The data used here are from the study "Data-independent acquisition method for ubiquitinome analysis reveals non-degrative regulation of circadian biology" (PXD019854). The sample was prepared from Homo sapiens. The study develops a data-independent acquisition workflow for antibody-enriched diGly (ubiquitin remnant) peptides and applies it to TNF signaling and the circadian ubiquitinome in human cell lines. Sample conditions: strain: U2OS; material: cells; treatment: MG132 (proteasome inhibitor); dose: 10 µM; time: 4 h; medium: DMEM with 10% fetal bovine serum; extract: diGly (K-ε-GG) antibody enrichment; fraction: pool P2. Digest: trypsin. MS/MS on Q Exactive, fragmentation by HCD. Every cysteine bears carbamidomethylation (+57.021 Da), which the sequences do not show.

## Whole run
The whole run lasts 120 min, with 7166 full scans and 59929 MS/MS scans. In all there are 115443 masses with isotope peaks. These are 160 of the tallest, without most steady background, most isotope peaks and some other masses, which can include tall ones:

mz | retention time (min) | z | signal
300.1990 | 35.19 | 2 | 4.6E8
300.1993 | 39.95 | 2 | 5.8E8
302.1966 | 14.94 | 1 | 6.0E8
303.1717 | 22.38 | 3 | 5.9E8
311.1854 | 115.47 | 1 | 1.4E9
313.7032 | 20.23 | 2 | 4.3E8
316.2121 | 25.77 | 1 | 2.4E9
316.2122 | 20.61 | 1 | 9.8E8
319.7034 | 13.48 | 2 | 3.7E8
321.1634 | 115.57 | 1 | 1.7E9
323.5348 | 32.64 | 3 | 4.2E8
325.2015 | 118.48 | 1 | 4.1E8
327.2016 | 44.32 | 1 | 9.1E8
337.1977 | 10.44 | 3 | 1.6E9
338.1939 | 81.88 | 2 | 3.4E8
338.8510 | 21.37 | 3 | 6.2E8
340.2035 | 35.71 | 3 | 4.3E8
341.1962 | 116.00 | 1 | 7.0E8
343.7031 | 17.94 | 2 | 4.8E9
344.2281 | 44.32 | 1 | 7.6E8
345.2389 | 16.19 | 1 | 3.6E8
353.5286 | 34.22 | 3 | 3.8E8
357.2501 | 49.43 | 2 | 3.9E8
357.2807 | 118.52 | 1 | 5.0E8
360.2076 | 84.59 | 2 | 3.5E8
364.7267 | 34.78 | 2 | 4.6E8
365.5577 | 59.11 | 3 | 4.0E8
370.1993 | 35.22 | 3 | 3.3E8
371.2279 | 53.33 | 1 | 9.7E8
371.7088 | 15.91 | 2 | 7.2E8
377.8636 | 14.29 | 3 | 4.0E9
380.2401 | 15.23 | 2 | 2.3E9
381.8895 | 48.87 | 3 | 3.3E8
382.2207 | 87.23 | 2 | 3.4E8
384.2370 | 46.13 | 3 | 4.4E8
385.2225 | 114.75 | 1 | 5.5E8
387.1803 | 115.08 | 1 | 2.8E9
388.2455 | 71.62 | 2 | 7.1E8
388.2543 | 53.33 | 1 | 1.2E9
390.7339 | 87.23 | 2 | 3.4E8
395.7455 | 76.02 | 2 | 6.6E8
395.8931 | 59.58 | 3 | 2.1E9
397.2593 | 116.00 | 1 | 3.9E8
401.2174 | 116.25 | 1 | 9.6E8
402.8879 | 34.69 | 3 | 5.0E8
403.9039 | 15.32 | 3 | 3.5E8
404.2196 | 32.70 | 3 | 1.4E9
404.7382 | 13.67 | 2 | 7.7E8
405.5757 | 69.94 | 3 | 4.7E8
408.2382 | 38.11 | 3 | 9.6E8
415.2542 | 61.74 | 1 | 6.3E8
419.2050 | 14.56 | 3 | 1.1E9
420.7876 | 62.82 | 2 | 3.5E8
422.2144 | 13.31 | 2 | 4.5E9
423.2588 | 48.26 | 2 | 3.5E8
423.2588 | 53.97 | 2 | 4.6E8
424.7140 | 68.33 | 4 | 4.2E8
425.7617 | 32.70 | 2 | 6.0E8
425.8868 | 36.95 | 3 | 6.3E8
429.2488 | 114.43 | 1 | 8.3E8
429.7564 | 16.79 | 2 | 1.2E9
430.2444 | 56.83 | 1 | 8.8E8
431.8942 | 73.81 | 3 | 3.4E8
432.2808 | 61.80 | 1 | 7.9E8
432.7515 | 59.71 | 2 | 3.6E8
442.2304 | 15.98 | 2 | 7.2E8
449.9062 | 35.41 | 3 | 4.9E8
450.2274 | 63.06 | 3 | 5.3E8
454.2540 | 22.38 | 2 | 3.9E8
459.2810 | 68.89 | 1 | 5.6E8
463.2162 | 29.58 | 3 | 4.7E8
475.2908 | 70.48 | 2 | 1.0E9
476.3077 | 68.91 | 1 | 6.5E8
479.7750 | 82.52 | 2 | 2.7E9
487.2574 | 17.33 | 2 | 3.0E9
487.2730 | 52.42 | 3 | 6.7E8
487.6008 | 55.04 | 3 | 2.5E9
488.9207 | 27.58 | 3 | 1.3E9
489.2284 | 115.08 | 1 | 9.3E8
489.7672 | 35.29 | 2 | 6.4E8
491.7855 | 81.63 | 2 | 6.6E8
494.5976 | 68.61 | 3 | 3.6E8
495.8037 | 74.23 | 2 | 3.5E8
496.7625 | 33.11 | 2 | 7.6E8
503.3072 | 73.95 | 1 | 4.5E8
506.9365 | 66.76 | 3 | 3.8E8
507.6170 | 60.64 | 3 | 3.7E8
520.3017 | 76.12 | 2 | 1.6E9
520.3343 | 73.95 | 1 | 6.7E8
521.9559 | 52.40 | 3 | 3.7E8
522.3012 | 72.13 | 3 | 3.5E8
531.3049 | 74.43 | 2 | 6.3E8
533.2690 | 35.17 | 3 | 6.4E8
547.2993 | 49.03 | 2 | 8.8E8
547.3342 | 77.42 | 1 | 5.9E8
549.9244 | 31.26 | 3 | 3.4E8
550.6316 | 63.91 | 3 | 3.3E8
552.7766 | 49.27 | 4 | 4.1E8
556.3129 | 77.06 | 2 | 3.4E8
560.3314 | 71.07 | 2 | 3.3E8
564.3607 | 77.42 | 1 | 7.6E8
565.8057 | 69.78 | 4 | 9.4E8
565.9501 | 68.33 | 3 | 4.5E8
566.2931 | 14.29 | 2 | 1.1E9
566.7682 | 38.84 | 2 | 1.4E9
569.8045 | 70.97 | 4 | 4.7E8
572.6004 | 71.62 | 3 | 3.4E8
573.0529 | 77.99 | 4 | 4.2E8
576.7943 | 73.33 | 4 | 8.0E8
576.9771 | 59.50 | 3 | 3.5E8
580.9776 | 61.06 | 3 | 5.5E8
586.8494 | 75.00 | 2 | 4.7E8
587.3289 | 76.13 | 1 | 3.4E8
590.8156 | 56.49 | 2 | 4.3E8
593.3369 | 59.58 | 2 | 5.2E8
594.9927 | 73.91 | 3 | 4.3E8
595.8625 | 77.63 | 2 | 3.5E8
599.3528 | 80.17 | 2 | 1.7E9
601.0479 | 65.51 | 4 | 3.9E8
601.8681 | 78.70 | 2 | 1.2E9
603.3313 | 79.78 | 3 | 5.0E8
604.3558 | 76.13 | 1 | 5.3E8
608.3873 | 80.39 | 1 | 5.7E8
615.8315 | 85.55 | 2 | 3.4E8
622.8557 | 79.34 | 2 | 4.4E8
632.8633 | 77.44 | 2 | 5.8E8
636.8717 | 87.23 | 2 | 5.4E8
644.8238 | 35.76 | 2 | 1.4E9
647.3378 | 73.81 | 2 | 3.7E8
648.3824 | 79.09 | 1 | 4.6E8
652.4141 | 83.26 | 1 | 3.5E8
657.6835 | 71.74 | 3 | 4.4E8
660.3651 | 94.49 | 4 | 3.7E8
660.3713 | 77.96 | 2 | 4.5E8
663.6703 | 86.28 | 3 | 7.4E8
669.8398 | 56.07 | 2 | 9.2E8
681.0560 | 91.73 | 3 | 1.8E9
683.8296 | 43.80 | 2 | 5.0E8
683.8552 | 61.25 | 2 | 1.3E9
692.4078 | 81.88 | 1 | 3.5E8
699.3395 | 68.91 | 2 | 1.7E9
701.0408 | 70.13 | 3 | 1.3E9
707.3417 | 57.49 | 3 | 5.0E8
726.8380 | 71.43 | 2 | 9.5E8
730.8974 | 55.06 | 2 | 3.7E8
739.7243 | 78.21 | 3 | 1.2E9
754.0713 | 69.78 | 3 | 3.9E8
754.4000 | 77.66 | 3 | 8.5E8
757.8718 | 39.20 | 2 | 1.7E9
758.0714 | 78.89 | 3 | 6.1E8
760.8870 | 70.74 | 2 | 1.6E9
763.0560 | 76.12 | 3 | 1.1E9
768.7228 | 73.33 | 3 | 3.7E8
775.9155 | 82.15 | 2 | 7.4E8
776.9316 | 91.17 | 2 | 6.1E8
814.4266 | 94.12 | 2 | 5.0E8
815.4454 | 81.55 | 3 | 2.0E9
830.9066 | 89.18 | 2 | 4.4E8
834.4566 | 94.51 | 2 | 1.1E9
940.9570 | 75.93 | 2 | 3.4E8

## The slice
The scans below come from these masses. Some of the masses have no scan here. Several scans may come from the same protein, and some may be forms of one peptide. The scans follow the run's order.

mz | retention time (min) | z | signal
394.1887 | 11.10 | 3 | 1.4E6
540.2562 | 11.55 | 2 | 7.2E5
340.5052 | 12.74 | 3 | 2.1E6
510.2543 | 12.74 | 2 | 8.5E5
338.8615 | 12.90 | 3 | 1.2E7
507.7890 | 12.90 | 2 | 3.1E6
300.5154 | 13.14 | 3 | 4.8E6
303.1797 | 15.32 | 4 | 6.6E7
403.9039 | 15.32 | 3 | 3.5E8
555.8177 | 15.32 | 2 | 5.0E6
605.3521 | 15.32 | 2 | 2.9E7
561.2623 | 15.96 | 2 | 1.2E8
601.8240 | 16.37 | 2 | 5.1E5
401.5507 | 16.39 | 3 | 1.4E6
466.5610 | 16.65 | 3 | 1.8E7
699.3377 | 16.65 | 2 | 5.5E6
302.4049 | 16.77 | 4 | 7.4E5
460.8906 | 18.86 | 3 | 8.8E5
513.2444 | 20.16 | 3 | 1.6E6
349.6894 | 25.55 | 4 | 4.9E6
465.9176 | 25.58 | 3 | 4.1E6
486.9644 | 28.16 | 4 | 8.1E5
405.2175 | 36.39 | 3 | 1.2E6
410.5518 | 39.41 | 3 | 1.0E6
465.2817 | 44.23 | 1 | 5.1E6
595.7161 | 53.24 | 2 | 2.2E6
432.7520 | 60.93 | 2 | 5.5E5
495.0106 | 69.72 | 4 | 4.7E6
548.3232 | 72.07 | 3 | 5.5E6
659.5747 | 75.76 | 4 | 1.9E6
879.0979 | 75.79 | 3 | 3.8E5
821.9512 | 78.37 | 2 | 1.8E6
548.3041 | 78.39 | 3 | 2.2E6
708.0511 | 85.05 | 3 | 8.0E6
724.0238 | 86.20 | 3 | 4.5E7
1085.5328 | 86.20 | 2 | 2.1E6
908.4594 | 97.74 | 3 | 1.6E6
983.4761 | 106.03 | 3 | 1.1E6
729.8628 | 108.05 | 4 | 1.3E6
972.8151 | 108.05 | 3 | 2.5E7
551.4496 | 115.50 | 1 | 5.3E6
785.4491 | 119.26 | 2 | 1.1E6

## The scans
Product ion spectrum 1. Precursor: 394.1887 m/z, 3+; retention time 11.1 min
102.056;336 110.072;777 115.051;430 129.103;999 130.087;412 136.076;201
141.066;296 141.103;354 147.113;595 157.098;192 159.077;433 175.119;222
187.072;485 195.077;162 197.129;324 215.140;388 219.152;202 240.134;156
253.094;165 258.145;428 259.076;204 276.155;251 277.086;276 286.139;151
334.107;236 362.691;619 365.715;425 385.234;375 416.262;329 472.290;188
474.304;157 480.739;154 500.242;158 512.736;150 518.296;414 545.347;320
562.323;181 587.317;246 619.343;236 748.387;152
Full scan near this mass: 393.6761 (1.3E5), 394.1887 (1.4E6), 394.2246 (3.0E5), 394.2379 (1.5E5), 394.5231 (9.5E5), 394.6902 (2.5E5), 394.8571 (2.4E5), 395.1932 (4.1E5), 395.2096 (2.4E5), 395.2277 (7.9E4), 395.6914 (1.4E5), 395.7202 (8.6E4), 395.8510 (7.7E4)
Labelled peaks:
102.056	immonium E
129.103	a2+
130.087	y1-NH3+
147.113	y1+
157.098	b2+
258.145	a3+
276.155	y2+
286.139	b3+
334.107	GEM[Oxidation] internal
480.739	y7-CH4SO++
512.736	y7++
518.296	y3+
619.343	y4+
748.387	y5+
Leading candidate: VGEM[Oxidation]ETK[GG]EK
Estimated confidence: 99%

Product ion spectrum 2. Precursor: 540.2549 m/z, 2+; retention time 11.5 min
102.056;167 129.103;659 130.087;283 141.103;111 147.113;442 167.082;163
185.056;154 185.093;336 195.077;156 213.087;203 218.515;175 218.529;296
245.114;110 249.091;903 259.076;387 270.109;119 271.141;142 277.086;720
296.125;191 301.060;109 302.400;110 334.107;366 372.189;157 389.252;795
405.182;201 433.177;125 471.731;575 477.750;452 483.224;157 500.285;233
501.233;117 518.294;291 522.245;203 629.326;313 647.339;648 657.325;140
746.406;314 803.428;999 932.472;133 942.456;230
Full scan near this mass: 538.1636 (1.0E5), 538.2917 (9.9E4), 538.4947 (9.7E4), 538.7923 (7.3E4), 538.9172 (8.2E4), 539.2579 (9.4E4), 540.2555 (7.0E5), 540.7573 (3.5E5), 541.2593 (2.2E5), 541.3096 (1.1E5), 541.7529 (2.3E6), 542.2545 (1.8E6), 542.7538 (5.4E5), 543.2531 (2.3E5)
Labelled peaks:
102.056	immonium E
129.103	y1-H2O+
130.087	y1-NH3+
147.113	y1+
213.087	b2-CH4SO+
249.091	a2+
259.076	b2-H2O+
270.109	b3-CH4SO+
277.086	b2+
334.107	b3+
372.189	EK[GG] internal
389.252	y2+
405.182	a4+
433.177	b4+
483.224	EEK[GG]-H2O internal
500.285	y3-H2O+
501.233	EEK[GG] internal
518.294	y3+
629.326	y4-H2O+
647.339	y4+
746.406	y5+
803.428	y6+
932.472	y7+
Leading candidate: M[Oxidation]EGVEEK[GG]K
Estimated confidence: 99%

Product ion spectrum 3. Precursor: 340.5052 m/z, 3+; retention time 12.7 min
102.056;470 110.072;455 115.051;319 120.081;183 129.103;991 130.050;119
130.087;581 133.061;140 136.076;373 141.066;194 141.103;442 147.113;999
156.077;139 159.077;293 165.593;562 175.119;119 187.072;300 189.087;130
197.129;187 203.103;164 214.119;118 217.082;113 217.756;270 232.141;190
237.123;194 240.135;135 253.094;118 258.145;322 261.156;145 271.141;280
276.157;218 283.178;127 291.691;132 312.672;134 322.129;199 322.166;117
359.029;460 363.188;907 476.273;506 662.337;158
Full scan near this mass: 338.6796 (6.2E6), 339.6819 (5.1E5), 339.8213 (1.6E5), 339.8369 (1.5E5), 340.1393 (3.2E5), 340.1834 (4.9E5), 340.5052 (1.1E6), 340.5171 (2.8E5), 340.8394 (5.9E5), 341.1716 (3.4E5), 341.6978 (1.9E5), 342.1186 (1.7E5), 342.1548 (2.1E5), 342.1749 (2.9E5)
Labelled peaks:
102.056	immonium E
129.103	y1-H2O+
130.087	y1-NH3+
147.113	y1+
258.145	y2-H2O+
276.157	y2+
363.188	y3+
476.273	y4+
662.337	y6+
Leading candidate: DK[GG]GEISEK
Estimated confidence: 99%

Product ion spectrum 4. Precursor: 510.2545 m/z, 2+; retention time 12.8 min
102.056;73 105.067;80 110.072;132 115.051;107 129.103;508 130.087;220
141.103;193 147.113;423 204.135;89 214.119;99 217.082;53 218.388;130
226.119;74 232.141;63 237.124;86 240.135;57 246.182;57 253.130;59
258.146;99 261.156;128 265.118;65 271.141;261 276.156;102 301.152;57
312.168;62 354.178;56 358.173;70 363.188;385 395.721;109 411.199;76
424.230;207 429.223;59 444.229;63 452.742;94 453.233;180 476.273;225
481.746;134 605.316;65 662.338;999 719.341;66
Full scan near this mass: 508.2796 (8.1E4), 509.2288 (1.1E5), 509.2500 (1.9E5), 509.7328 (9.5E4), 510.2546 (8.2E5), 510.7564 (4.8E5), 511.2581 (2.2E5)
Same neutral mass as scan 3, in a different charge state and at about the same time. Recurring here: scan 3's y1+, y2+, y3+, y4+ and y6+.
Labelled peaks:
102.056	immonium E
129.103	y1-H2O+
130.087	y1-NH3+
147.113	y1+
217.082	SE internal
258.146	y2-H2O+
276.156	y2+
358.173	b2+
363.188	y3+
444.229	y7-NH3++
452.742	y7++
476.273	y4+
605.316	y5+
662.338	y6+
Leading candidate: DK[GG]GEISEK
Estimated confidence: 99%

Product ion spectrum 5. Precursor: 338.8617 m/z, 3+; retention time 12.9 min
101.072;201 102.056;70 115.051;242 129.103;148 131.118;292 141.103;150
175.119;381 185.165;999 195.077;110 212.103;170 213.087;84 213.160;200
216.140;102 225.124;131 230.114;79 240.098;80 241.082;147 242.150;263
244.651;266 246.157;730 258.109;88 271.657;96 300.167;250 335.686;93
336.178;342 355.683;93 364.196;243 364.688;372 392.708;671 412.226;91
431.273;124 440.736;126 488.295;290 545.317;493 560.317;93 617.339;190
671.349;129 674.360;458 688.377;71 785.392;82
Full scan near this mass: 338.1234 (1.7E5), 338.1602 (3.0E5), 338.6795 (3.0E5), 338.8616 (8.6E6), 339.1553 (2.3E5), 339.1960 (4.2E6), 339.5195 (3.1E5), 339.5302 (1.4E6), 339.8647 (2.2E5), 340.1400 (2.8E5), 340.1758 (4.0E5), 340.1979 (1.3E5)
Labelled peaks:
101.072	immonium Q
102.056	immonium E
175.119	y1+
185.165	a2+
213.160	b2+
230.114	QE-CO internal
240.098	QE-H2O internal
242.150	LQ internal
244.651	y3++
246.157	y2+
258.109	QE internal
300.167	GK[GG] internal
392.708	y6-H2O++
488.295	y3+
545.317	y4+
674.360	y5+
785.392	y6-NH3+
Leading candidate: VLQEGK[GG]AR
Estimated confidence: 99%

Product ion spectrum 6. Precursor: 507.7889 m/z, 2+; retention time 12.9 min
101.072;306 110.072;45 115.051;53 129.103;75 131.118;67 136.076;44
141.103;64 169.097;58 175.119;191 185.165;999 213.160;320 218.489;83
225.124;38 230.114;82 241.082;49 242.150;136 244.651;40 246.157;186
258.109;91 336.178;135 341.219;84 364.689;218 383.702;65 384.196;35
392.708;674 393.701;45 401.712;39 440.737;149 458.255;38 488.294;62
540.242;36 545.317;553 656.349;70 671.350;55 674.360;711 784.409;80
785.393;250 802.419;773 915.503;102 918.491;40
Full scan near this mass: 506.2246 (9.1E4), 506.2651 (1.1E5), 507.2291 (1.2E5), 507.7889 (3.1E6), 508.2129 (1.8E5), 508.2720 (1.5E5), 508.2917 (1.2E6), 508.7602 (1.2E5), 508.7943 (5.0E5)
Same neutral mass as scan 5, in a different charge state and at about the same time. The peaks in common include scan 5's b2+, y1+, y2+, y3+, y4+ and y5+.
Labelled peaks:
101.072	immonium Q
175.119	y1+
185.165	a2+
213.160	b2+
230.114	QE-CO internal
242.150	LQ internal
246.157	y2+
258.109	QE internal
341.219	b3+
392.708	y6-H2O++
401.712	y6++
458.255	y7++
488.294	y3+
545.317	y4+
656.349	y5-H2O+
674.360	y5+
784.409	y6-H2O+
785.393	y6-NH3+
802.419	y6+
915.503	y7+
Leading candidate: VLQEGK[GG]AR
Estimated confidence: 99%

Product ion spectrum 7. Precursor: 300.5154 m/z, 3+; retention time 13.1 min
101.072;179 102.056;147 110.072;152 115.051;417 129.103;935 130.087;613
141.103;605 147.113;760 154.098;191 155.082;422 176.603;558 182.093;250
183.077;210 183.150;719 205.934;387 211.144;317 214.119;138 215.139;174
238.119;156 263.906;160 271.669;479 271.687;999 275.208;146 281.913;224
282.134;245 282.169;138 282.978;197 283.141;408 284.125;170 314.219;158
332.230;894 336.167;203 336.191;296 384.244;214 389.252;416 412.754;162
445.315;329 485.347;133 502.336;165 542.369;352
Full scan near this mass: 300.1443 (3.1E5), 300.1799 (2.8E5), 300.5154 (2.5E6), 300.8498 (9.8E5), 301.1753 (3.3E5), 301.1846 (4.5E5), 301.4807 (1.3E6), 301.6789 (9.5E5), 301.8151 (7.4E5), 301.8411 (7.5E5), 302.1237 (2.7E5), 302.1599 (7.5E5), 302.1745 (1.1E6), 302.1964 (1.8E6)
Labelled peaks: none
Leading candidate: no peptide assigned

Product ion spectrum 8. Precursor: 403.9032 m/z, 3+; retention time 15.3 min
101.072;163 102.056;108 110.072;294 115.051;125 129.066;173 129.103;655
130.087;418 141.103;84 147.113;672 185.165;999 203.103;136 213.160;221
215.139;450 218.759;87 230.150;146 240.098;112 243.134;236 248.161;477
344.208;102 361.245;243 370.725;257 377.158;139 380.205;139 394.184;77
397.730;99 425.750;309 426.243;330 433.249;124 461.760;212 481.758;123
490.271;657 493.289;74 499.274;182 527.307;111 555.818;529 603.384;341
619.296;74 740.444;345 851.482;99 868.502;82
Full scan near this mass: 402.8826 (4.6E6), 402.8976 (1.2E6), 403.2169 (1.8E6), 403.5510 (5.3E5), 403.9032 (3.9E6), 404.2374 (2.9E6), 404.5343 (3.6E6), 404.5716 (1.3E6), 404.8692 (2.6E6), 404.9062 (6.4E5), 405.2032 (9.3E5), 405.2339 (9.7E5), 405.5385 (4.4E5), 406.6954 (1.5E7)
Labelled peaks:
101.072	immonium Q
102.056	immonium E
110.072	immonium H
129.103	y1-H2O+
130.087	y1-NH3+
147.113	y1+
185.165	a2+
213.160	b2+
215.139	LT internal
230.150	y2-H2O+
243.134	LE internal
248.161	y2+
361.245	y3+
370.725	y5++
380.205	HK[GG] internal
425.750	y6-H2O++
426.243	y6-NH3++
490.271	y7-H2O++
493.289	HK[GG]L internal
499.274	y7++
555.818	y8++
603.384	y4+
740.444	y5+
851.482	y6-NH3+
868.502	y6+
Leading candidate: VLEQHK[GG]LTK
Estimated confidence: 99%

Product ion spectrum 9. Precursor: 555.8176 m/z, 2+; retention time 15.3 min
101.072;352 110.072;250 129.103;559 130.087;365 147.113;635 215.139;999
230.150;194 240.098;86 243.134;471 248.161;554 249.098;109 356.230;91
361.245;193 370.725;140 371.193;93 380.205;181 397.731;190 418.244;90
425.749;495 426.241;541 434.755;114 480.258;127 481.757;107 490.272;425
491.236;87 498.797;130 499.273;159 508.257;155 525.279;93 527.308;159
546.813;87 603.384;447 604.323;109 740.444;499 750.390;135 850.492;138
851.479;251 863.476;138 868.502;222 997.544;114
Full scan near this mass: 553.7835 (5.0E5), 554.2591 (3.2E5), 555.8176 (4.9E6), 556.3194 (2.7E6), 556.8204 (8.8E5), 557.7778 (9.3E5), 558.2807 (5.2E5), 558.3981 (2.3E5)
Relative to scan 8, the neutral mass is about 99.07 Da lighter. The two peak together, so the shorter may have broken off the longer in the ion source. Recurring here: scan 8's y1+, y2+, y3+, y4+, y5+, y5++, y6+ and y7++.
Labelled peaks:
101.072	immonium Q
110.072	immonium H
129.103	y1-H2O+
130.087	y1-NH3+
147.113	y1+
215.139	a2+
230.150	y2-H2O+
243.134	b2+
248.161	y2+
356.230	K[GG]L internal
361.245	y3+
370.725	y5++
371.193	b3+
380.205	HK[GG] internal
425.749	y6-H2O++
426.241	y6-NH3++
434.755	y6++
480.258	a4+
490.272	y7-H2O++
499.273	y7++
508.257	b4+
546.813	precursor-H2O++
603.384	y4+
740.444	y5+
750.390	b5+
850.492	y6-H2O+
851.479	y6-NH3+
863.476	b6+
868.502	y6+
997.544	y7+
Leading candidate: LEQHK[GG]LTK
Estimated confidence: 99%

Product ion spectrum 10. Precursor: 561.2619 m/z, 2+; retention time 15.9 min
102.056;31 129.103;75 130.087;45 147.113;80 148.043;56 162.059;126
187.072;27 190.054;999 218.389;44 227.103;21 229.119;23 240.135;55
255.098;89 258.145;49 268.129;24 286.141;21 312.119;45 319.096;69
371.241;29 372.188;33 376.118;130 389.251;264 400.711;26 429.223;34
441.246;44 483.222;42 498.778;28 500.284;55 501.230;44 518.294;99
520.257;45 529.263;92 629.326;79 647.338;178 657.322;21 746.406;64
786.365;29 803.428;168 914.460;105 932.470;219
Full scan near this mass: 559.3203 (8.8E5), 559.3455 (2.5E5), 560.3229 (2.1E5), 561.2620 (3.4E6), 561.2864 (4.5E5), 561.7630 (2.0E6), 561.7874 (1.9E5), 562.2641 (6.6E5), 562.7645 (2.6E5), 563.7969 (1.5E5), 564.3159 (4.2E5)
Relative to scan 2, the neutral mass is about 42.01 Da heavier. Recurring here: that scan's y1+, y2+, y3+, y4+, y5+, y6+ and y7+. Shifted by that mass: scan 2's b2+ to 319.096, b3+ to 376.118.
Labelled peaks:
102.056	immonium E
129.103	y1-H2O+
130.087	y1-NH3+
147.113	y1+
162.059	a1+
187.072	EG internal
190.054	b1+
229.119	VE internal
255.098	b2-CH4SO+
268.129	EGV-H2O internal
286.141	EGV internal
312.119	b3-CH4SO+
319.096	b2+
371.241	y2-H2O+
372.188	EK[GG] internal
376.118	b3+
389.251	y2+
483.222	EEK[GG]-H2O internal
500.284	y3-H2O+
501.230	EEK[GG] internal
518.294	y3+
529.263	precursor-CH4SO++
629.326	y4-H2O+
647.338	y4+
746.406	y5+
803.428	y6+
914.460	y7-H2O+
932.470	y7+
Leading candidate: [Acetyl]-M[Oxidation]EGVEEK[GG]K
Estimated confidence: 99%

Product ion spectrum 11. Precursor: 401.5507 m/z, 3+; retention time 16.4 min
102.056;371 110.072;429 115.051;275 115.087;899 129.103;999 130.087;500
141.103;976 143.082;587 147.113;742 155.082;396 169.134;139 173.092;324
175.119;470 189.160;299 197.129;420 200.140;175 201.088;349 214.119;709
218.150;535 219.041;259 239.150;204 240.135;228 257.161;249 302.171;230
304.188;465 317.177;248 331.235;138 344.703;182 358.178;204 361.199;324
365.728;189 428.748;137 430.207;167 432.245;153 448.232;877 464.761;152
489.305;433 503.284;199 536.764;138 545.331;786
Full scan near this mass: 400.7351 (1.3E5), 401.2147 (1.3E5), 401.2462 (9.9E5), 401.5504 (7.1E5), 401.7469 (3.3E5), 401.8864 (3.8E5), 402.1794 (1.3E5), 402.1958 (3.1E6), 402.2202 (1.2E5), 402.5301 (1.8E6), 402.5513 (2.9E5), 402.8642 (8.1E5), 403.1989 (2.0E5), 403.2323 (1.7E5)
Labelled peaks:
102.056	immonium E
115.087	a2+
129.103	y1-H2O+
130.087	y1-NH3+
143.082	b2+
147.113	y1+
200.140	y2-H2O+
218.150	y2+
331.235	y3+
489.305	y5+
Leading candidate: AAEEAK[GG]SAIAK
Estimated confidence: 85%

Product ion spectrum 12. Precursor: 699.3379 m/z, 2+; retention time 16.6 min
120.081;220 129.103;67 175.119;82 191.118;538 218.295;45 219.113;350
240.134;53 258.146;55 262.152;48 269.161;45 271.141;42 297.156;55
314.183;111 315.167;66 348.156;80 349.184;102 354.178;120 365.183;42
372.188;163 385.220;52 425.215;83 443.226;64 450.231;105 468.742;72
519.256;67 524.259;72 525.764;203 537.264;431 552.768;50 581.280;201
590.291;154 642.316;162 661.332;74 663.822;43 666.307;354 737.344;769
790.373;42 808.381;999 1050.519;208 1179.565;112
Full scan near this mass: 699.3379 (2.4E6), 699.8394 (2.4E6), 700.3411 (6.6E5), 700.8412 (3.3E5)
Labelled peaks:
120.081	immonium F
175.119	y1+
191.118	a2+
219.113	b2+
262.152	y2+
314.183	K[GG]A internal
348.156	b3+
349.184	y3+
354.178	EK[GG]-H2O internal
372.188	EK[GG] internal
385.220	K[GG]AA internal
425.215	EK[GG]A-H2O internal
443.226	EK[GG]A internal
450.231	y4+
519.256	y5-H2O+
525.764	y9++
537.264	y5+
581.280	y10-H2O++
590.291	b4+
661.332	b5+
663.822	y11++
666.307	y6+
737.344	y7+
790.373	y8-H2O+
808.381	y8+
1050.519	y9+
1179.565	y10+
Leading candidate: AFEK[GG]AAESTSSR
Estimated confidence: 99%

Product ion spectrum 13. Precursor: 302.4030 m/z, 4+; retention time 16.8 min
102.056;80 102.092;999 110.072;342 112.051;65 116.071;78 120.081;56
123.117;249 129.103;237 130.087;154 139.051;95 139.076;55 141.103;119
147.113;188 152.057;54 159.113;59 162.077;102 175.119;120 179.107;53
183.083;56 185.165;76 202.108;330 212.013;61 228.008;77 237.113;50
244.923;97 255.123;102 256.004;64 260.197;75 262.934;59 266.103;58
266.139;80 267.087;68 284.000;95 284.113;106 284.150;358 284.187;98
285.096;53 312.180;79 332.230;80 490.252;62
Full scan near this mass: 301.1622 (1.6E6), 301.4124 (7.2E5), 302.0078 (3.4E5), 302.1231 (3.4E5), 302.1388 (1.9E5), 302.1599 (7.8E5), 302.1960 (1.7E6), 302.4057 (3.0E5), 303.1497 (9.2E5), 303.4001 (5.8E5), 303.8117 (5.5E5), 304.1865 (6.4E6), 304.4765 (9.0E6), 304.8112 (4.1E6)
Labelled peaks: none
Leading candidate: none found

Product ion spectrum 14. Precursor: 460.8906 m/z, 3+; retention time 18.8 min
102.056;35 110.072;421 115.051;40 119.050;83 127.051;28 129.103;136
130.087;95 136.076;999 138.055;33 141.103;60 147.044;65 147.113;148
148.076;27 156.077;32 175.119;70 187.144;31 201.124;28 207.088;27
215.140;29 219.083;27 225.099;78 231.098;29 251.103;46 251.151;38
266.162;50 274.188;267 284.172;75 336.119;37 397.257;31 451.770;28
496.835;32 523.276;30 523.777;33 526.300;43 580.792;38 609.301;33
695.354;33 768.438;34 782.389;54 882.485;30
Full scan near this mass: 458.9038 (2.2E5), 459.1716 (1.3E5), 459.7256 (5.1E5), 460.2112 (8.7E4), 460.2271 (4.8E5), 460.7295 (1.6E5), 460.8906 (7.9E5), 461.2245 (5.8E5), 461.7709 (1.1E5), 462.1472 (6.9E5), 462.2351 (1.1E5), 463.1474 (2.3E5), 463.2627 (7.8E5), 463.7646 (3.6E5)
Labelled peaks:
102.056	immonium E
110.072	immonium H
129.103	y1-H2O+
130.087	y1-NH3+
136.076	immonium Y
147.113	y1+
251.151	IH internal
266.162	y2-H2O+
284.172	y2+
336.119	b3+
397.257	y3+
523.276	y7++
523.777	y7++ 13C
526.300	y4+
580.792	y8++
609.301	y9++
768.438	y5+
882.485	y6+
Leading candidate: YGDYNK[GG]EIHK
Estimated confidence: 99%

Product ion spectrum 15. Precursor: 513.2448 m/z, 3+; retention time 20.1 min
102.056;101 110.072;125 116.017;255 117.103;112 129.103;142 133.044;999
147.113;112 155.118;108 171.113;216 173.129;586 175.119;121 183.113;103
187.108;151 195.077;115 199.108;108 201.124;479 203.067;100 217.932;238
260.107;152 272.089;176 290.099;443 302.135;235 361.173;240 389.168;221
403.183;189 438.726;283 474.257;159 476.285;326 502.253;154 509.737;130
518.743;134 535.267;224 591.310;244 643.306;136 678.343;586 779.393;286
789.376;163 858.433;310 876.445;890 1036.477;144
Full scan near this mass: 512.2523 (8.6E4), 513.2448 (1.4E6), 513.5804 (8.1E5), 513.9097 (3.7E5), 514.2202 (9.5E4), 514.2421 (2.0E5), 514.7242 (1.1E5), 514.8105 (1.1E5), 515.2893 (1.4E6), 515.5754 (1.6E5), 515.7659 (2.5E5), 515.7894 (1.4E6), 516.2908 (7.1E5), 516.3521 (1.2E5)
Labelled peaks:
129.103	y1-H2O+
133.044	immonium C(cam)
147.113	y1+
171.113	PT-CO internal
173.129	a2+
183.113	b2-H2O+
199.108	PT internal
201.124	b2+
203.067	SD internal
260.107	VC internal
272.089	SSD-H2O internal
290.099	SSD internal
302.135	SDV internal
389.168	SSDV internal
403.183	b4+
438.726	y7++
474.257	a5+
476.285	y3+
502.253	b5+
509.737	y8-H2O++
518.743	y8++
591.310	y4+
643.306	PTSDK[GG] internal
678.343	y5+
779.393	y6+
858.433	y7-H2O+
876.445	y7+
1036.477	y8+
Leading candidate: LSSDVCPTSDK[GG]SK
Estimated confidence: 99%

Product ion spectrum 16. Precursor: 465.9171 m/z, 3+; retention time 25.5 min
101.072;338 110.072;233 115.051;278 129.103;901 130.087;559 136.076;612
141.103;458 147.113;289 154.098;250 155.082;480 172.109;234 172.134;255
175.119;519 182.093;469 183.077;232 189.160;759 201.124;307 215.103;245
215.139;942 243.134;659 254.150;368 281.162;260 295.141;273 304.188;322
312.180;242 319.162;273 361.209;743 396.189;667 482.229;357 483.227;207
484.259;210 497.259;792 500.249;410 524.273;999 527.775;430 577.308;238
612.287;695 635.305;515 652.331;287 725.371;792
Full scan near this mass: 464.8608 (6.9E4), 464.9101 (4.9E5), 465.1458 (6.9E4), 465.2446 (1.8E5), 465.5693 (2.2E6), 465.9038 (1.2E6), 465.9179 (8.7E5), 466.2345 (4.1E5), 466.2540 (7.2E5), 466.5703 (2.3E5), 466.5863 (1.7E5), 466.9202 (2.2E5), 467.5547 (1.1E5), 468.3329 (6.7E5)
Labelled peaks:
101.072	immonium Q
110.072	immonium H
175.119	y1+
215.139	a2+
243.134	b2+
312.180	y2+
484.259	y7++
497.259	y4+
527.775	y8++
577.308	y9++
612.287	y5+
725.371	y6+
Leading candidate: IEVSK[GG]LDGQHR
Estimated confidence: 99%

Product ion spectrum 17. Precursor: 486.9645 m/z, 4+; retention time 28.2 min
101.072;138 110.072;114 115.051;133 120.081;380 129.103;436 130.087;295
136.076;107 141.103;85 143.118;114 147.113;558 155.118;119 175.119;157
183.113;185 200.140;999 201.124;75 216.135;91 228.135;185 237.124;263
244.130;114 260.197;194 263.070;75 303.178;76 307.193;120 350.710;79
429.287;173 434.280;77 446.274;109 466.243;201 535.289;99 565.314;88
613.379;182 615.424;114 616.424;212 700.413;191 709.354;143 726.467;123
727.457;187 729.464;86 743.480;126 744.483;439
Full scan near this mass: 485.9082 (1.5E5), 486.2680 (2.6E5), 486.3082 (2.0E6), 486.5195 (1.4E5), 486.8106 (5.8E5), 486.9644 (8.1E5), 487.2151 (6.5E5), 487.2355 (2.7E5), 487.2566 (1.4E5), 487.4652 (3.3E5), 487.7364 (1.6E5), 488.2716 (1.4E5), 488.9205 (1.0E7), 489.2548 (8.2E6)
Labelled peaks: none
Leading candidate: unassigned

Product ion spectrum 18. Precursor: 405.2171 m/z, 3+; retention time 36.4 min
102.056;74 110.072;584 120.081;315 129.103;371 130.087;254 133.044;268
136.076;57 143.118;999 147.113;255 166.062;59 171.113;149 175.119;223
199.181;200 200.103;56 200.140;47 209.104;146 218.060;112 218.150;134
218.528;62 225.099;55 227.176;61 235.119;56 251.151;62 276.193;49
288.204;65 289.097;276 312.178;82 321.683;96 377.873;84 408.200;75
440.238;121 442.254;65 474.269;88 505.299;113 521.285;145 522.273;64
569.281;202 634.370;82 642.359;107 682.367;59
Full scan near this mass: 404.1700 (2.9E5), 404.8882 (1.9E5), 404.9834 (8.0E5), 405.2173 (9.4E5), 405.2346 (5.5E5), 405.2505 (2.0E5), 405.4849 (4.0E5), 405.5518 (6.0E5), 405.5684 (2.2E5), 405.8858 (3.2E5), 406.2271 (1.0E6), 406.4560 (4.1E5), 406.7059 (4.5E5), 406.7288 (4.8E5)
Labelled peaks:
110.072	immonium H
129.103	y1-H2O+
130.087	y1-NH3+
133.044	immonium C(cam)
143.118	a2+
147.113	y1+
171.113	b2+
200.140	y2-H2O+
218.060	CG internal
218.150	y2+
225.099	HS internal
251.151	IH internal
289.097	CGA internal
321.683	y6++
442.254	y9++
505.299	y5+
522.273	y10++
642.359	y6+
Leading candidate: GLCGAIHSSIAK
Estimated confidence: 99%

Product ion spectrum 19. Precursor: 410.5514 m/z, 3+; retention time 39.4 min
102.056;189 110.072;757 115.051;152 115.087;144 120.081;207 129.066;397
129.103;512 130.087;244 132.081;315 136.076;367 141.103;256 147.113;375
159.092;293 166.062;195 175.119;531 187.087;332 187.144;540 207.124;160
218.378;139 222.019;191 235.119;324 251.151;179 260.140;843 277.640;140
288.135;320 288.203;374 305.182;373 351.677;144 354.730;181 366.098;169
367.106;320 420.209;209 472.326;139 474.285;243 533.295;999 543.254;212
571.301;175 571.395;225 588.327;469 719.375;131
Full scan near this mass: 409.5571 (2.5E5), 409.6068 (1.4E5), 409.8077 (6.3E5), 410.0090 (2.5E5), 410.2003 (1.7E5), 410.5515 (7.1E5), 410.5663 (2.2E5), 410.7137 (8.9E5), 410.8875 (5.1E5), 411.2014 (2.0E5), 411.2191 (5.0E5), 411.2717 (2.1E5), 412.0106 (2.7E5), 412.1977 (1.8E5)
Labelled peaks:
102.056	immonium E
159.092	immonium W
175.119	y1+
288.203	y2+
474.285	y3+
543.254	b4+
571.301	y4-NH3+
588.327	y4+
Leading candidate: K[GG]NEGVNWLR
Estimated confidence: 99%

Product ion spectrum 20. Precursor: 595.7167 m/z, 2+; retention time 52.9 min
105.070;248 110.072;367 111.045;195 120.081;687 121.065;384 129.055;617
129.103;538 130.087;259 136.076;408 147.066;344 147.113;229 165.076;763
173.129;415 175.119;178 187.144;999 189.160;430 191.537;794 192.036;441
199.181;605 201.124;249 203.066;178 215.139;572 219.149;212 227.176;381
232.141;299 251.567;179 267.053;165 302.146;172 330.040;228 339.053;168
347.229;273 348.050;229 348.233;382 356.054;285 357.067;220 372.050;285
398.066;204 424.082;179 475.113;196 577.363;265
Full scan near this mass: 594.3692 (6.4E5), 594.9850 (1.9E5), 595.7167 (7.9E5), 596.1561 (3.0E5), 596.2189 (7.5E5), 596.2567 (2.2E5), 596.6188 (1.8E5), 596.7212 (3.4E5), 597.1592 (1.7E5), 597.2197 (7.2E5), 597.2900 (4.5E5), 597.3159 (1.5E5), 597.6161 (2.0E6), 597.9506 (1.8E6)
Labelled peaks: none
Leading candidate: no peptide assigned

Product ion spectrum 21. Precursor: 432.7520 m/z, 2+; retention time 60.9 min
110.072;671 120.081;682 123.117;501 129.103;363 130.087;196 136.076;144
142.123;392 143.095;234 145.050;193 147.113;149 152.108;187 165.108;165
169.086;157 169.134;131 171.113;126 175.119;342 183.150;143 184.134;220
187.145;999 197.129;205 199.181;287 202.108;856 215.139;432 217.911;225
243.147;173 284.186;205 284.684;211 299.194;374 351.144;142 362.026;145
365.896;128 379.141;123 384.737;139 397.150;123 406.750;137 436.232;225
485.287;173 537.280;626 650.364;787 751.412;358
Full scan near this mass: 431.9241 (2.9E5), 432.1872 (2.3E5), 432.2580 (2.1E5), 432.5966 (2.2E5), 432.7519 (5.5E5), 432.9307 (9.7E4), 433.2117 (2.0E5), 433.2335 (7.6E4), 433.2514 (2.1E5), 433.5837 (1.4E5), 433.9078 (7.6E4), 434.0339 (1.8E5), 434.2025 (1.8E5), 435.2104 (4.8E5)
Labelled peaks:
120.081	immonium F
175.119	y1+
187.145	a2+
197.129	b2-H2O+
215.139	b2+
436.232	y3+
537.280	y4+
650.364	y5+
751.412	y6+
Leading candidate: LTLTFNR
Estimated confidence: 90%

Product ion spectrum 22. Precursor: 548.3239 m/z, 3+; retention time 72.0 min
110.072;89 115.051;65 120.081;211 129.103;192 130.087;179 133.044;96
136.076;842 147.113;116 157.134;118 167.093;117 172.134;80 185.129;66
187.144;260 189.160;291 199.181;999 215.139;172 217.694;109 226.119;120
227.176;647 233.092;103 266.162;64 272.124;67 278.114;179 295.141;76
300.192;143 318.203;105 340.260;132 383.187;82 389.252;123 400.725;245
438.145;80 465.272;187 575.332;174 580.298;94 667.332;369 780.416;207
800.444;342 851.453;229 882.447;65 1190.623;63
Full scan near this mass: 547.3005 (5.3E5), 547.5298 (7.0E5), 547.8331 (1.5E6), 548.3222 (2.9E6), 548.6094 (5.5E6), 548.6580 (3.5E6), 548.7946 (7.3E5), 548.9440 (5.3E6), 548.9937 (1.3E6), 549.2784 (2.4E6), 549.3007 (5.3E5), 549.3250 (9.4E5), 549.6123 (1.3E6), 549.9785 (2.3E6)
Labelled peaks:
129.103	y1-H2O+
130.087	y1-NH3+
147.113	y1+
199.181	a2+
227.176	b2+
340.260	b3+
389.252	y2+
400.725	y5++
575.332	y3+
800.444	y5+
1190.623	y9+
Leading candidate: LLLITSTTPQWK[GG]K
Estimated confidence: 99%

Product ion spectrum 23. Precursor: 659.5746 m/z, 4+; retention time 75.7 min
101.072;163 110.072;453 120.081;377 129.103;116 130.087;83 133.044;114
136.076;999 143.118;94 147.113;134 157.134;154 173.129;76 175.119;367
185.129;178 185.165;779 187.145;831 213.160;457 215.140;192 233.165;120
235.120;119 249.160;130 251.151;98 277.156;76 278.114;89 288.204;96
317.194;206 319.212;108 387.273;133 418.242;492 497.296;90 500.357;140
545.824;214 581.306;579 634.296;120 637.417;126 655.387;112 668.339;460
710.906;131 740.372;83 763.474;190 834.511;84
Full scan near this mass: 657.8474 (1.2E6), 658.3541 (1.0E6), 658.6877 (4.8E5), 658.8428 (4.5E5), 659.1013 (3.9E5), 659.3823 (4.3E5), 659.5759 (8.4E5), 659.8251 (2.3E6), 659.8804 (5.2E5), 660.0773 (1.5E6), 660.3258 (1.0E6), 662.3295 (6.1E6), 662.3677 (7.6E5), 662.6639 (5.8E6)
Labelled peaks:
101.072	immonium Q
110.072	immonium H
133.044	immonium C(cam)
136.076	immonium Y
175.119	y1+
185.165	a2+
213.160	b2+
249.160	LY-CO internal
251.151	LH internal
277.156	LY internal
317.194	y3+
418.242	y4+
581.306	y5+
668.339	y6+
740.372	b12++
Leading candidate: LVLYQHWSLHDSLCNTSYTAAR
Estimated confidence: 90%

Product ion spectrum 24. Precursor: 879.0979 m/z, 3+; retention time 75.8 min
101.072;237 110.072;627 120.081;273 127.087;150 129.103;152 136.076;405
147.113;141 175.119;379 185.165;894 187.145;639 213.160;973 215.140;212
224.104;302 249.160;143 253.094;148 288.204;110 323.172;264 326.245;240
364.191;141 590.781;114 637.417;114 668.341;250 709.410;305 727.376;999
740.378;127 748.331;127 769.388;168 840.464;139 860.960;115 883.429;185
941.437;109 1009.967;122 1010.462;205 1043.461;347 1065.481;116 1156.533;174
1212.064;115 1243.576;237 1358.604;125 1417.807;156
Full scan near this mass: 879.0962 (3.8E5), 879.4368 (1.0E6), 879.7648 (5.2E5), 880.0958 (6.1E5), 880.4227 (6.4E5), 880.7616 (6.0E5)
The same neutral mass as scan 23, in a different charge state and at about the same time. Recurring here: that scan's b2+, b12++, y1+ and y6+.
Labelled peaks:
101.072	immonium Q
110.072	immonium H
136.076	immonium Y
175.119	y1+
185.165	a2+
213.160	b2+
253.094	HD internal
326.245	b3+
668.341	y6+
740.378	b12++
748.331	y13++
769.388	y7+
883.429	y8+
941.437	y16++
1009.967	y17++
1010.462	y17++ 13C
1043.461	y9+
1065.481	y18-NH3++
1156.533	y10+
1212.064	y20++
1243.576	y11+
1358.604	y12+
Leading candidate: LVLYQHWSLHDSLCNTSYTAAR
Estimated confidence: 99%

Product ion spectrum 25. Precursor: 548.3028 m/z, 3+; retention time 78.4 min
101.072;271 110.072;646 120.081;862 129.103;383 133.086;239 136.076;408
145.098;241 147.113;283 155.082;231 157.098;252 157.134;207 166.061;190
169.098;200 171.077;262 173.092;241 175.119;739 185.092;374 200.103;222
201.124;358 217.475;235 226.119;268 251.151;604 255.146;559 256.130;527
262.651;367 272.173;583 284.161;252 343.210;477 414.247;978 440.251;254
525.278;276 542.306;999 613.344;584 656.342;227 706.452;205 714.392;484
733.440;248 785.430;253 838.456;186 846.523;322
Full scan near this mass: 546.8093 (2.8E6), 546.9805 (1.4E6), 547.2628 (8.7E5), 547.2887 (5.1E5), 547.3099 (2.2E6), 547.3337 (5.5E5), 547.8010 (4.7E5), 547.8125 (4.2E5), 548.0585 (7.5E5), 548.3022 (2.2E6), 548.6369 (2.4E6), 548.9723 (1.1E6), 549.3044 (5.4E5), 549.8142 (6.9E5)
Labelled peaks:
101.072	immonium Q
120.081	immonium F
145.098	AT-CO internal
155.082	AT-H2O internal
157.098	a2+
169.098	PA internal
173.092	AT internal
175.119	y1+
185.092	b2+
200.103	AQ internal
201.124	SL internal
255.146	y2-NH3+
256.130	b3+
272.173	y2+
343.210	y3+
414.247	y4+
440.251	b5+
525.278	y5-NH3+
542.306	y5+
613.344	y6+
656.342	b7-H2O+
714.392	y7+
785.430	y8+
838.456	y9-H2O+
Leading candidate: SPALAFSLAATAQAAPR
Estimated confidence: 99%

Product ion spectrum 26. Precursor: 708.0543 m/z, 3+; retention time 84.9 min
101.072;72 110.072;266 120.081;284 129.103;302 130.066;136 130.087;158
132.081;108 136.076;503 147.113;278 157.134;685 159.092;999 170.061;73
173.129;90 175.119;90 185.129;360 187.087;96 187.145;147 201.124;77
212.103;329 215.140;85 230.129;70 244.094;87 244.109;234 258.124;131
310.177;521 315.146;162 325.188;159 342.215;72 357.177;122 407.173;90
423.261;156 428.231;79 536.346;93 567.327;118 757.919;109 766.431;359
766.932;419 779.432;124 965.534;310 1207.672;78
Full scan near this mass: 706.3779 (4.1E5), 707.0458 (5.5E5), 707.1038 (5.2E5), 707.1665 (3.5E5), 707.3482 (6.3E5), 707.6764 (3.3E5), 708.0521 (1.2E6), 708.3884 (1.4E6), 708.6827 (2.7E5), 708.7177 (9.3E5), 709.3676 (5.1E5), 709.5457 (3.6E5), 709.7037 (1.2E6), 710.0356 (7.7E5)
Labelled peaks:
129.103	y1-H2O+
130.087	y1-NH3+
136.076	immonium Y
147.113	y1+
157.134	a2+
159.092	immonium W
185.129	b2+
212.103	PN internal
230.129	AW-CO internal
244.094	NE internal
244.109	WG internal
258.124	AW internal
310.177	y2+
315.146	AWG internal
325.188	PNL internal
357.177	NEL internal
407.173	WGY internal
423.261	y3+
428.231	b4+
536.346	y4+
567.327	PNLK[GG] internal
757.919	y12-NH3++
766.431	y12++
766.932	y12++ 13C
779.432	y6+
965.534	y8+
1207.672	y9+
Leading candidate: IAWGYPNLK[GG]SVNELIYK
Estimated confidence: 90%

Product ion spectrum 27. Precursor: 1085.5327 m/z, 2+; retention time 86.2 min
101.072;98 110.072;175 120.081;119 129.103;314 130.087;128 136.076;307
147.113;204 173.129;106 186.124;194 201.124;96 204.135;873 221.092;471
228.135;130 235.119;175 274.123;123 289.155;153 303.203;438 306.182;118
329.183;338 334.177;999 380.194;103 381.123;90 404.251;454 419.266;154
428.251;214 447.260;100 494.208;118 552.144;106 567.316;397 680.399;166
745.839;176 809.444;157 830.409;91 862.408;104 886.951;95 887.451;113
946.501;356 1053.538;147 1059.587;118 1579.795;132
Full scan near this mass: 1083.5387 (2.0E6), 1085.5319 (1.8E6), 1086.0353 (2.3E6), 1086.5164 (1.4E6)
Labelled peaks:
110.072	immonium H
129.103	y1-H2O+
130.087	y1-NH3+
136.076	immonium Y
147.113	y1+
173.129	TV-CO internal
186.124	y2-H2O+
201.124	TV internal
204.135	y2+
221.092	b2+
274.123	IC internal
303.203	y3+
306.182	a3+
334.177	b3+
380.194	IHE internal
404.251	y4+
419.266	a4+
447.260	b4+
552.144	CM[Oxidation]ED internal
567.316	y5+
680.399	y6+
745.839	b12++
809.444	y7+
830.409	y14-CH4SO++
862.408	y14++
946.501	y8+
1053.538	precursor-CH4SO++
1059.587	y9+
Leading candidate: YGIICM[Oxidation]EDLIHEIYTVGK
Estimated confidence: 99%

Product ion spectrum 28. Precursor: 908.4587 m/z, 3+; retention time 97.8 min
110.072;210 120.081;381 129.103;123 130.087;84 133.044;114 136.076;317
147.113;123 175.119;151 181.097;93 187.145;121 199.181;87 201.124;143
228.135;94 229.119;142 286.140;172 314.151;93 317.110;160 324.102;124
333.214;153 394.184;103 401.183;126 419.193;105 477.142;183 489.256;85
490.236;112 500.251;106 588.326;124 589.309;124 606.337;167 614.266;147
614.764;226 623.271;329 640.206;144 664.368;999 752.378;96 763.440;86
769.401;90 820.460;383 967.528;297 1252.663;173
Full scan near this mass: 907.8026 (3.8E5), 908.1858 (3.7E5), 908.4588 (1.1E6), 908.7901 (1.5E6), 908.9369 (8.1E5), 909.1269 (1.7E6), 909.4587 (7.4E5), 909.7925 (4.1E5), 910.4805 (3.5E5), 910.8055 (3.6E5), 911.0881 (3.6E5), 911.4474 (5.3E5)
Labelled peaks:
110.072	immonium H
120.081	immonium F
129.103	y1-H2O+
130.087	y1-NH3+
133.044	immonium C(cam)
136.076	immonium Y
147.113	y1+
201.124	DL-CO internal
229.119	DL internal
286.140	LGD internal
317.110	SND internal
324.102	YC internal
333.214	y3+
394.184	b3+
419.193	PSFS internal
477.142	CSND internal
489.256	b4-H2O+
588.326	b5-H2O+
589.309	b5-NH3+
606.337	b5+
614.266	b10-H2O++
614.764	b10-NH3++
623.271	b10++
664.368	y6+
752.378	b6-NH3+
763.440	y7+
769.401	b6+
820.460	y8+
967.528	y9+
1252.663	y12+
Leading candidate: QQHIVYCSNDLLGDLFGVPSFSVK
Estimated confidence: 90%

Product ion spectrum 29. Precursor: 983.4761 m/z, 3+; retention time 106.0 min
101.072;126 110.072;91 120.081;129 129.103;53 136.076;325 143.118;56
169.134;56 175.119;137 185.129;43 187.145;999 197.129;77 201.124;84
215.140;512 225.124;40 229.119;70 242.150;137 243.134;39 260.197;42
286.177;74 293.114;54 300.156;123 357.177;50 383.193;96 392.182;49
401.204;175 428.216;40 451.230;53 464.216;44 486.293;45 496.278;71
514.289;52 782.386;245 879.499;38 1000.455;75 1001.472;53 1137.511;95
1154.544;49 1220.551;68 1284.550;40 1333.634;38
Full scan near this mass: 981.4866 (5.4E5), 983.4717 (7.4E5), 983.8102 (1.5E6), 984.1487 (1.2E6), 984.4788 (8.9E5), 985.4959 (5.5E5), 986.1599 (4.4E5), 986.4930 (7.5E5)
Labelled peaks:
101.072	immonium Q
110.072	immonium H
120.081	immonium F
136.076	immonium Y
175.119	y1+
185.129	LA internal
187.145	a2+
197.129	b2-H2O+
201.124	DL-CO internal
215.140	b2+
225.124	LE-H2O internal
229.119	DL internal
242.150	LQ internal
243.134	LE internal
286.177	b3+
293.114	EY internal
300.156	LAD internal
357.177	DLQ internal
383.193	b4-H2O+
392.182	YLD internal
401.204	b4+
428.216	ADLQ internal
451.230	y3+
486.293	a5+
496.278	b5-H2O+
514.289	b5+
782.386	y6+
1000.455	y7+
1137.511	y8+
1220.551	y9-CH4SO+
1284.550	y9+
1333.634	y10-CH4SO+
Leading candidate: TLADLQLEYLDLYLM[Oxidation]HW[Dioxidation]PYAFER
Estimated confidence: 40%

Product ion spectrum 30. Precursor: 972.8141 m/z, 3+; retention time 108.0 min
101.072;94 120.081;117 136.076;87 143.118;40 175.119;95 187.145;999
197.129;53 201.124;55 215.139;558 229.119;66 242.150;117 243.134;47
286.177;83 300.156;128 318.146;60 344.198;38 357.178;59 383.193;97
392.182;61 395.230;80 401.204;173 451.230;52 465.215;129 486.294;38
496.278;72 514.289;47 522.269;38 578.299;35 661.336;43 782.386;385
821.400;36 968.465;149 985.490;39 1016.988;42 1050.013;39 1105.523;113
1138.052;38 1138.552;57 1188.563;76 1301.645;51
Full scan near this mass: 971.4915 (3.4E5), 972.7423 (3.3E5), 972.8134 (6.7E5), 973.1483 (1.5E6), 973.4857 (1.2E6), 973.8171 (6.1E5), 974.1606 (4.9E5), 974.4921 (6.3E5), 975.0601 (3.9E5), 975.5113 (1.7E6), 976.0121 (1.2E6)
Labelled peaks:
101.072	immonium Q
120.081	immonium F
136.076	immonium Y
175.119	y1+
187.145	a2+
197.129	b2-H2O+
201.124	DL-CO internal
215.139	b2+
229.119	DL internal
242.150	LQ internal
243.134	LE internal
286.177	b3+
300.156	LAD internal
357.178	DLQ internal
383.193	b4-H2O+
392.182	YLD internal
401.204	b4+
451.230	y3+
486.294	a5+
496.278	b5-H2O+
514.289	b5+
522.269	y4+
782.386	y6+
821.400	y12++
968.465	y7+
1016.988	y15++
1105.523	y8+
1138.052	y17++
1138.552	y17++ 13C
1188.563	y9-CH4SO+
1301.645	y10-CH4SO+
Leading candidate: TLADLQLEYLDLYLM[Oxidation]HWPYAFER
Estimated confidence: 99%

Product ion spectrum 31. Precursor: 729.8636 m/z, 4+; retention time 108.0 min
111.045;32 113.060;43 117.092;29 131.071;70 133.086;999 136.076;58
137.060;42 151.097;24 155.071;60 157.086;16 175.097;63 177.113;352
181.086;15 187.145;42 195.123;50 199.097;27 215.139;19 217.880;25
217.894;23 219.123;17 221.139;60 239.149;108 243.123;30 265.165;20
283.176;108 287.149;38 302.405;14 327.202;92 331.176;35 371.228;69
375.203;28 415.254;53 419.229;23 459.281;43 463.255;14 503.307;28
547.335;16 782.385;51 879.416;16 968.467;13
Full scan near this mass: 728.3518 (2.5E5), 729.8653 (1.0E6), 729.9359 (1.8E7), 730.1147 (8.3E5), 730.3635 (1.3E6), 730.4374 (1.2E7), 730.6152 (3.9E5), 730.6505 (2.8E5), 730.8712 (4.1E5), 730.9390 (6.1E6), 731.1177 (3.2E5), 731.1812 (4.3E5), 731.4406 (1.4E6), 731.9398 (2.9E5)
The same neutral mass as scan 30, at another charge and at about the same time. Recurring here: that scan's b2+, y6+ and y7+.
Labelled peaks:
136.076	immonium Y
187.145	a2+
215.139	b2+
782.385	y6+
968.467	y7+
Leading candidate: TLADLQLEYLDLYLM[Oxidation]HWPYAFER
Estimated confidence: 60%

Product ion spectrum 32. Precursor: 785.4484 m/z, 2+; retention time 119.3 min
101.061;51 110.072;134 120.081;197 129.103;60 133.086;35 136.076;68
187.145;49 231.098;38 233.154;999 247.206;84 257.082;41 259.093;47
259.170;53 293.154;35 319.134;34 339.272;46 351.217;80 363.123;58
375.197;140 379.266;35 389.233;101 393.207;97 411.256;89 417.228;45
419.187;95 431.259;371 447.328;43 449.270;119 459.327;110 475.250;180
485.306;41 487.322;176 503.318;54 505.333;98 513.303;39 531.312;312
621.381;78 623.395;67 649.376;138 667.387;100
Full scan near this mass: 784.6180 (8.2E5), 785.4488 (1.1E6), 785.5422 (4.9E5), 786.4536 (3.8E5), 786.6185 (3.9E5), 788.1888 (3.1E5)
Labelled peaks: none
Leading candidate: none found

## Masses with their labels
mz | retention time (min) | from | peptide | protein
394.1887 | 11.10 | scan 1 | VGEM[Oxidation]ETK[GG]EK | QKI
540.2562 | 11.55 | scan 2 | M[Oxidation]EGVEEK[GG]K | RPL7
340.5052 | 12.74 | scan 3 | DK[GG]GEISEK | MDM2
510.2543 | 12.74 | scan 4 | DK[GG]GEISEK | MDM2
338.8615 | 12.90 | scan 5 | VLQEGK[GG]AR | IGF2R
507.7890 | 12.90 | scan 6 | VLQEGK[GG]AR | IGF2R
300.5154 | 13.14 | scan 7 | unknown | -
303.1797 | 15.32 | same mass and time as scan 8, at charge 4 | VLEQHK[GG]LTK | RDX
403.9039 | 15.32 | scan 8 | VLEQHK[GG]LTK | RDX
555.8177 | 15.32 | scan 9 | LEQHK[GG]LTK | RDX
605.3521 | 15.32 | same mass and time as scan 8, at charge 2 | VLEQHK[GG]LTK | RDX
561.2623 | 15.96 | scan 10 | [Acetyl]-M[Oxidation]EGVEEK[GG]K | RPL7
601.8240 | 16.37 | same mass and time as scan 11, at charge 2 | AAEEAK[GG]SAIAK | RDX
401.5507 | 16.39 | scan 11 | AAEEAK[GG]SAIAK | RDX
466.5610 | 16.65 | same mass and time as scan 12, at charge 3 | AFEK[GG]AAESTSSR | CDC45
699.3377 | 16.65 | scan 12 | AFEK[GG]AAESTSSR | CDC45
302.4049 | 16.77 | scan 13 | unknown | -
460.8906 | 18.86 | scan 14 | YGDYNK[GG]EIHK | RDX
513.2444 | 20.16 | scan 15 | LSSDVCPTSDK[GG]SK | IGF2R
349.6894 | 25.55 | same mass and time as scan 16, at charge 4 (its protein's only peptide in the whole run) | IEVSK[GG]LDGQHR | LRP6 (rests on one peptide)
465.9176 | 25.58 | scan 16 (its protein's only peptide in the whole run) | IEVSK[GG]LDGQHR | LRP6 (rests on one peptide)
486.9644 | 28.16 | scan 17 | unknown | -
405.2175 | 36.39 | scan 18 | GLCGAIHSSIAK | ATP5F1C
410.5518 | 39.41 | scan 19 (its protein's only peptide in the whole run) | K[GG]NEGVNWLR | CHMP1A (rests on one peptide)
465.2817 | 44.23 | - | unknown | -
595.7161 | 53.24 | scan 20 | unknown | -
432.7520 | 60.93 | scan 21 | LTLTFNR | ATP5F1C
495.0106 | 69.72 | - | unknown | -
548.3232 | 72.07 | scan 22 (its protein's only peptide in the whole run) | LLLITSTTPQWK[GG]K | KBTBD7 (rests on one peptide)
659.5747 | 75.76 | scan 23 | LVLYQHWSLHDSLCNTSYTAAR | CDC45
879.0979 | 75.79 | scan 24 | LVLYQHWSLHDSLCNTSYTAAR | CDC45
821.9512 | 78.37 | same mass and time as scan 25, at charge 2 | SPALAFSLAATAQAAPR | QKI
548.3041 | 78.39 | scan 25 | SPALAFSLAATAQAAPR | QKI
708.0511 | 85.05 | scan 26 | IAWGYPNLK[GG]SVNELIYK | RPL7
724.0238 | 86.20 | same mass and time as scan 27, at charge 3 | YGIICM[Oxidation]EDLIHEIYTVGK | RPL7
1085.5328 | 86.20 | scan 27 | YGIICM[Oxidation]EDLIHEIYTVGK | RPL7
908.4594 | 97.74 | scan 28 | QQHIVYCSNDLLGDLFGVPSFSVK | MDM2
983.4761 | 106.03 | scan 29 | TLADLQLEYLDLYLM[Oxidation]HW[Dioxidation]PYAFER (only a guess) | AKR1A1, if the peptide is right
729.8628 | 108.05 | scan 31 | TLADLQLEYLDLYLM[Oxidation]HWPYAFER (uncertain) | AKR1A1, if the peptide is right
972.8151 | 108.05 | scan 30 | TLADLQLEYLDLYLM[Oxidation]HWPYAFER | AKR1A1
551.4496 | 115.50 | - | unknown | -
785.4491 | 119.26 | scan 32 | unknown | -

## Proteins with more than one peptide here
- Scans 1 and 25: 2 peptides of KH domain-containing RNA-binding protein QKI (QKI, Q96PU8). These scans cover residues 2-10 and 211-227 of its 341 residues.
- Scans 2, 10, 26 and 27: 3 peptides of Large ribosomal subunit protein uL30 (RPL7, P18124). These scans cover residues 1-8, 140-156 and 182-199 of its 248 residues.
- Scans 3, 4 and 28: 2 peptides of E3 ubiquitin-protein ligase Mdm2 (MDM2, Q00987). These scans cover residues 71-94 and 337-344 of its 491 residues.
- Scans 5, 6 and 15: 2 peptides of Cation-independent mannose-6-phosphate receptor (IGF2R, P11717). These scans cover residues 522-529 and 1265-1277 of its 2491 residues.
- Scans 8, 9, 11 and 14: 4 peptides of Radixin (RDX, P35241). These scans cover residues 134-143, 157-165 and 395-405 of its 583 residues.
- Scans 12, 23 and 24: 2 peptides of Cell division control protein 45 homolog (CDC45, O75419). These scans cover residues 278-299 and 525-536 of its 566 residues.
- Scans 18 and 21: 2 peptides of ATP synthase F(1) complex subunit gamma, mitochondrial (ATP5F1C, P36542). These scans cover residues 101-112 and 271-277 of its 298 residues.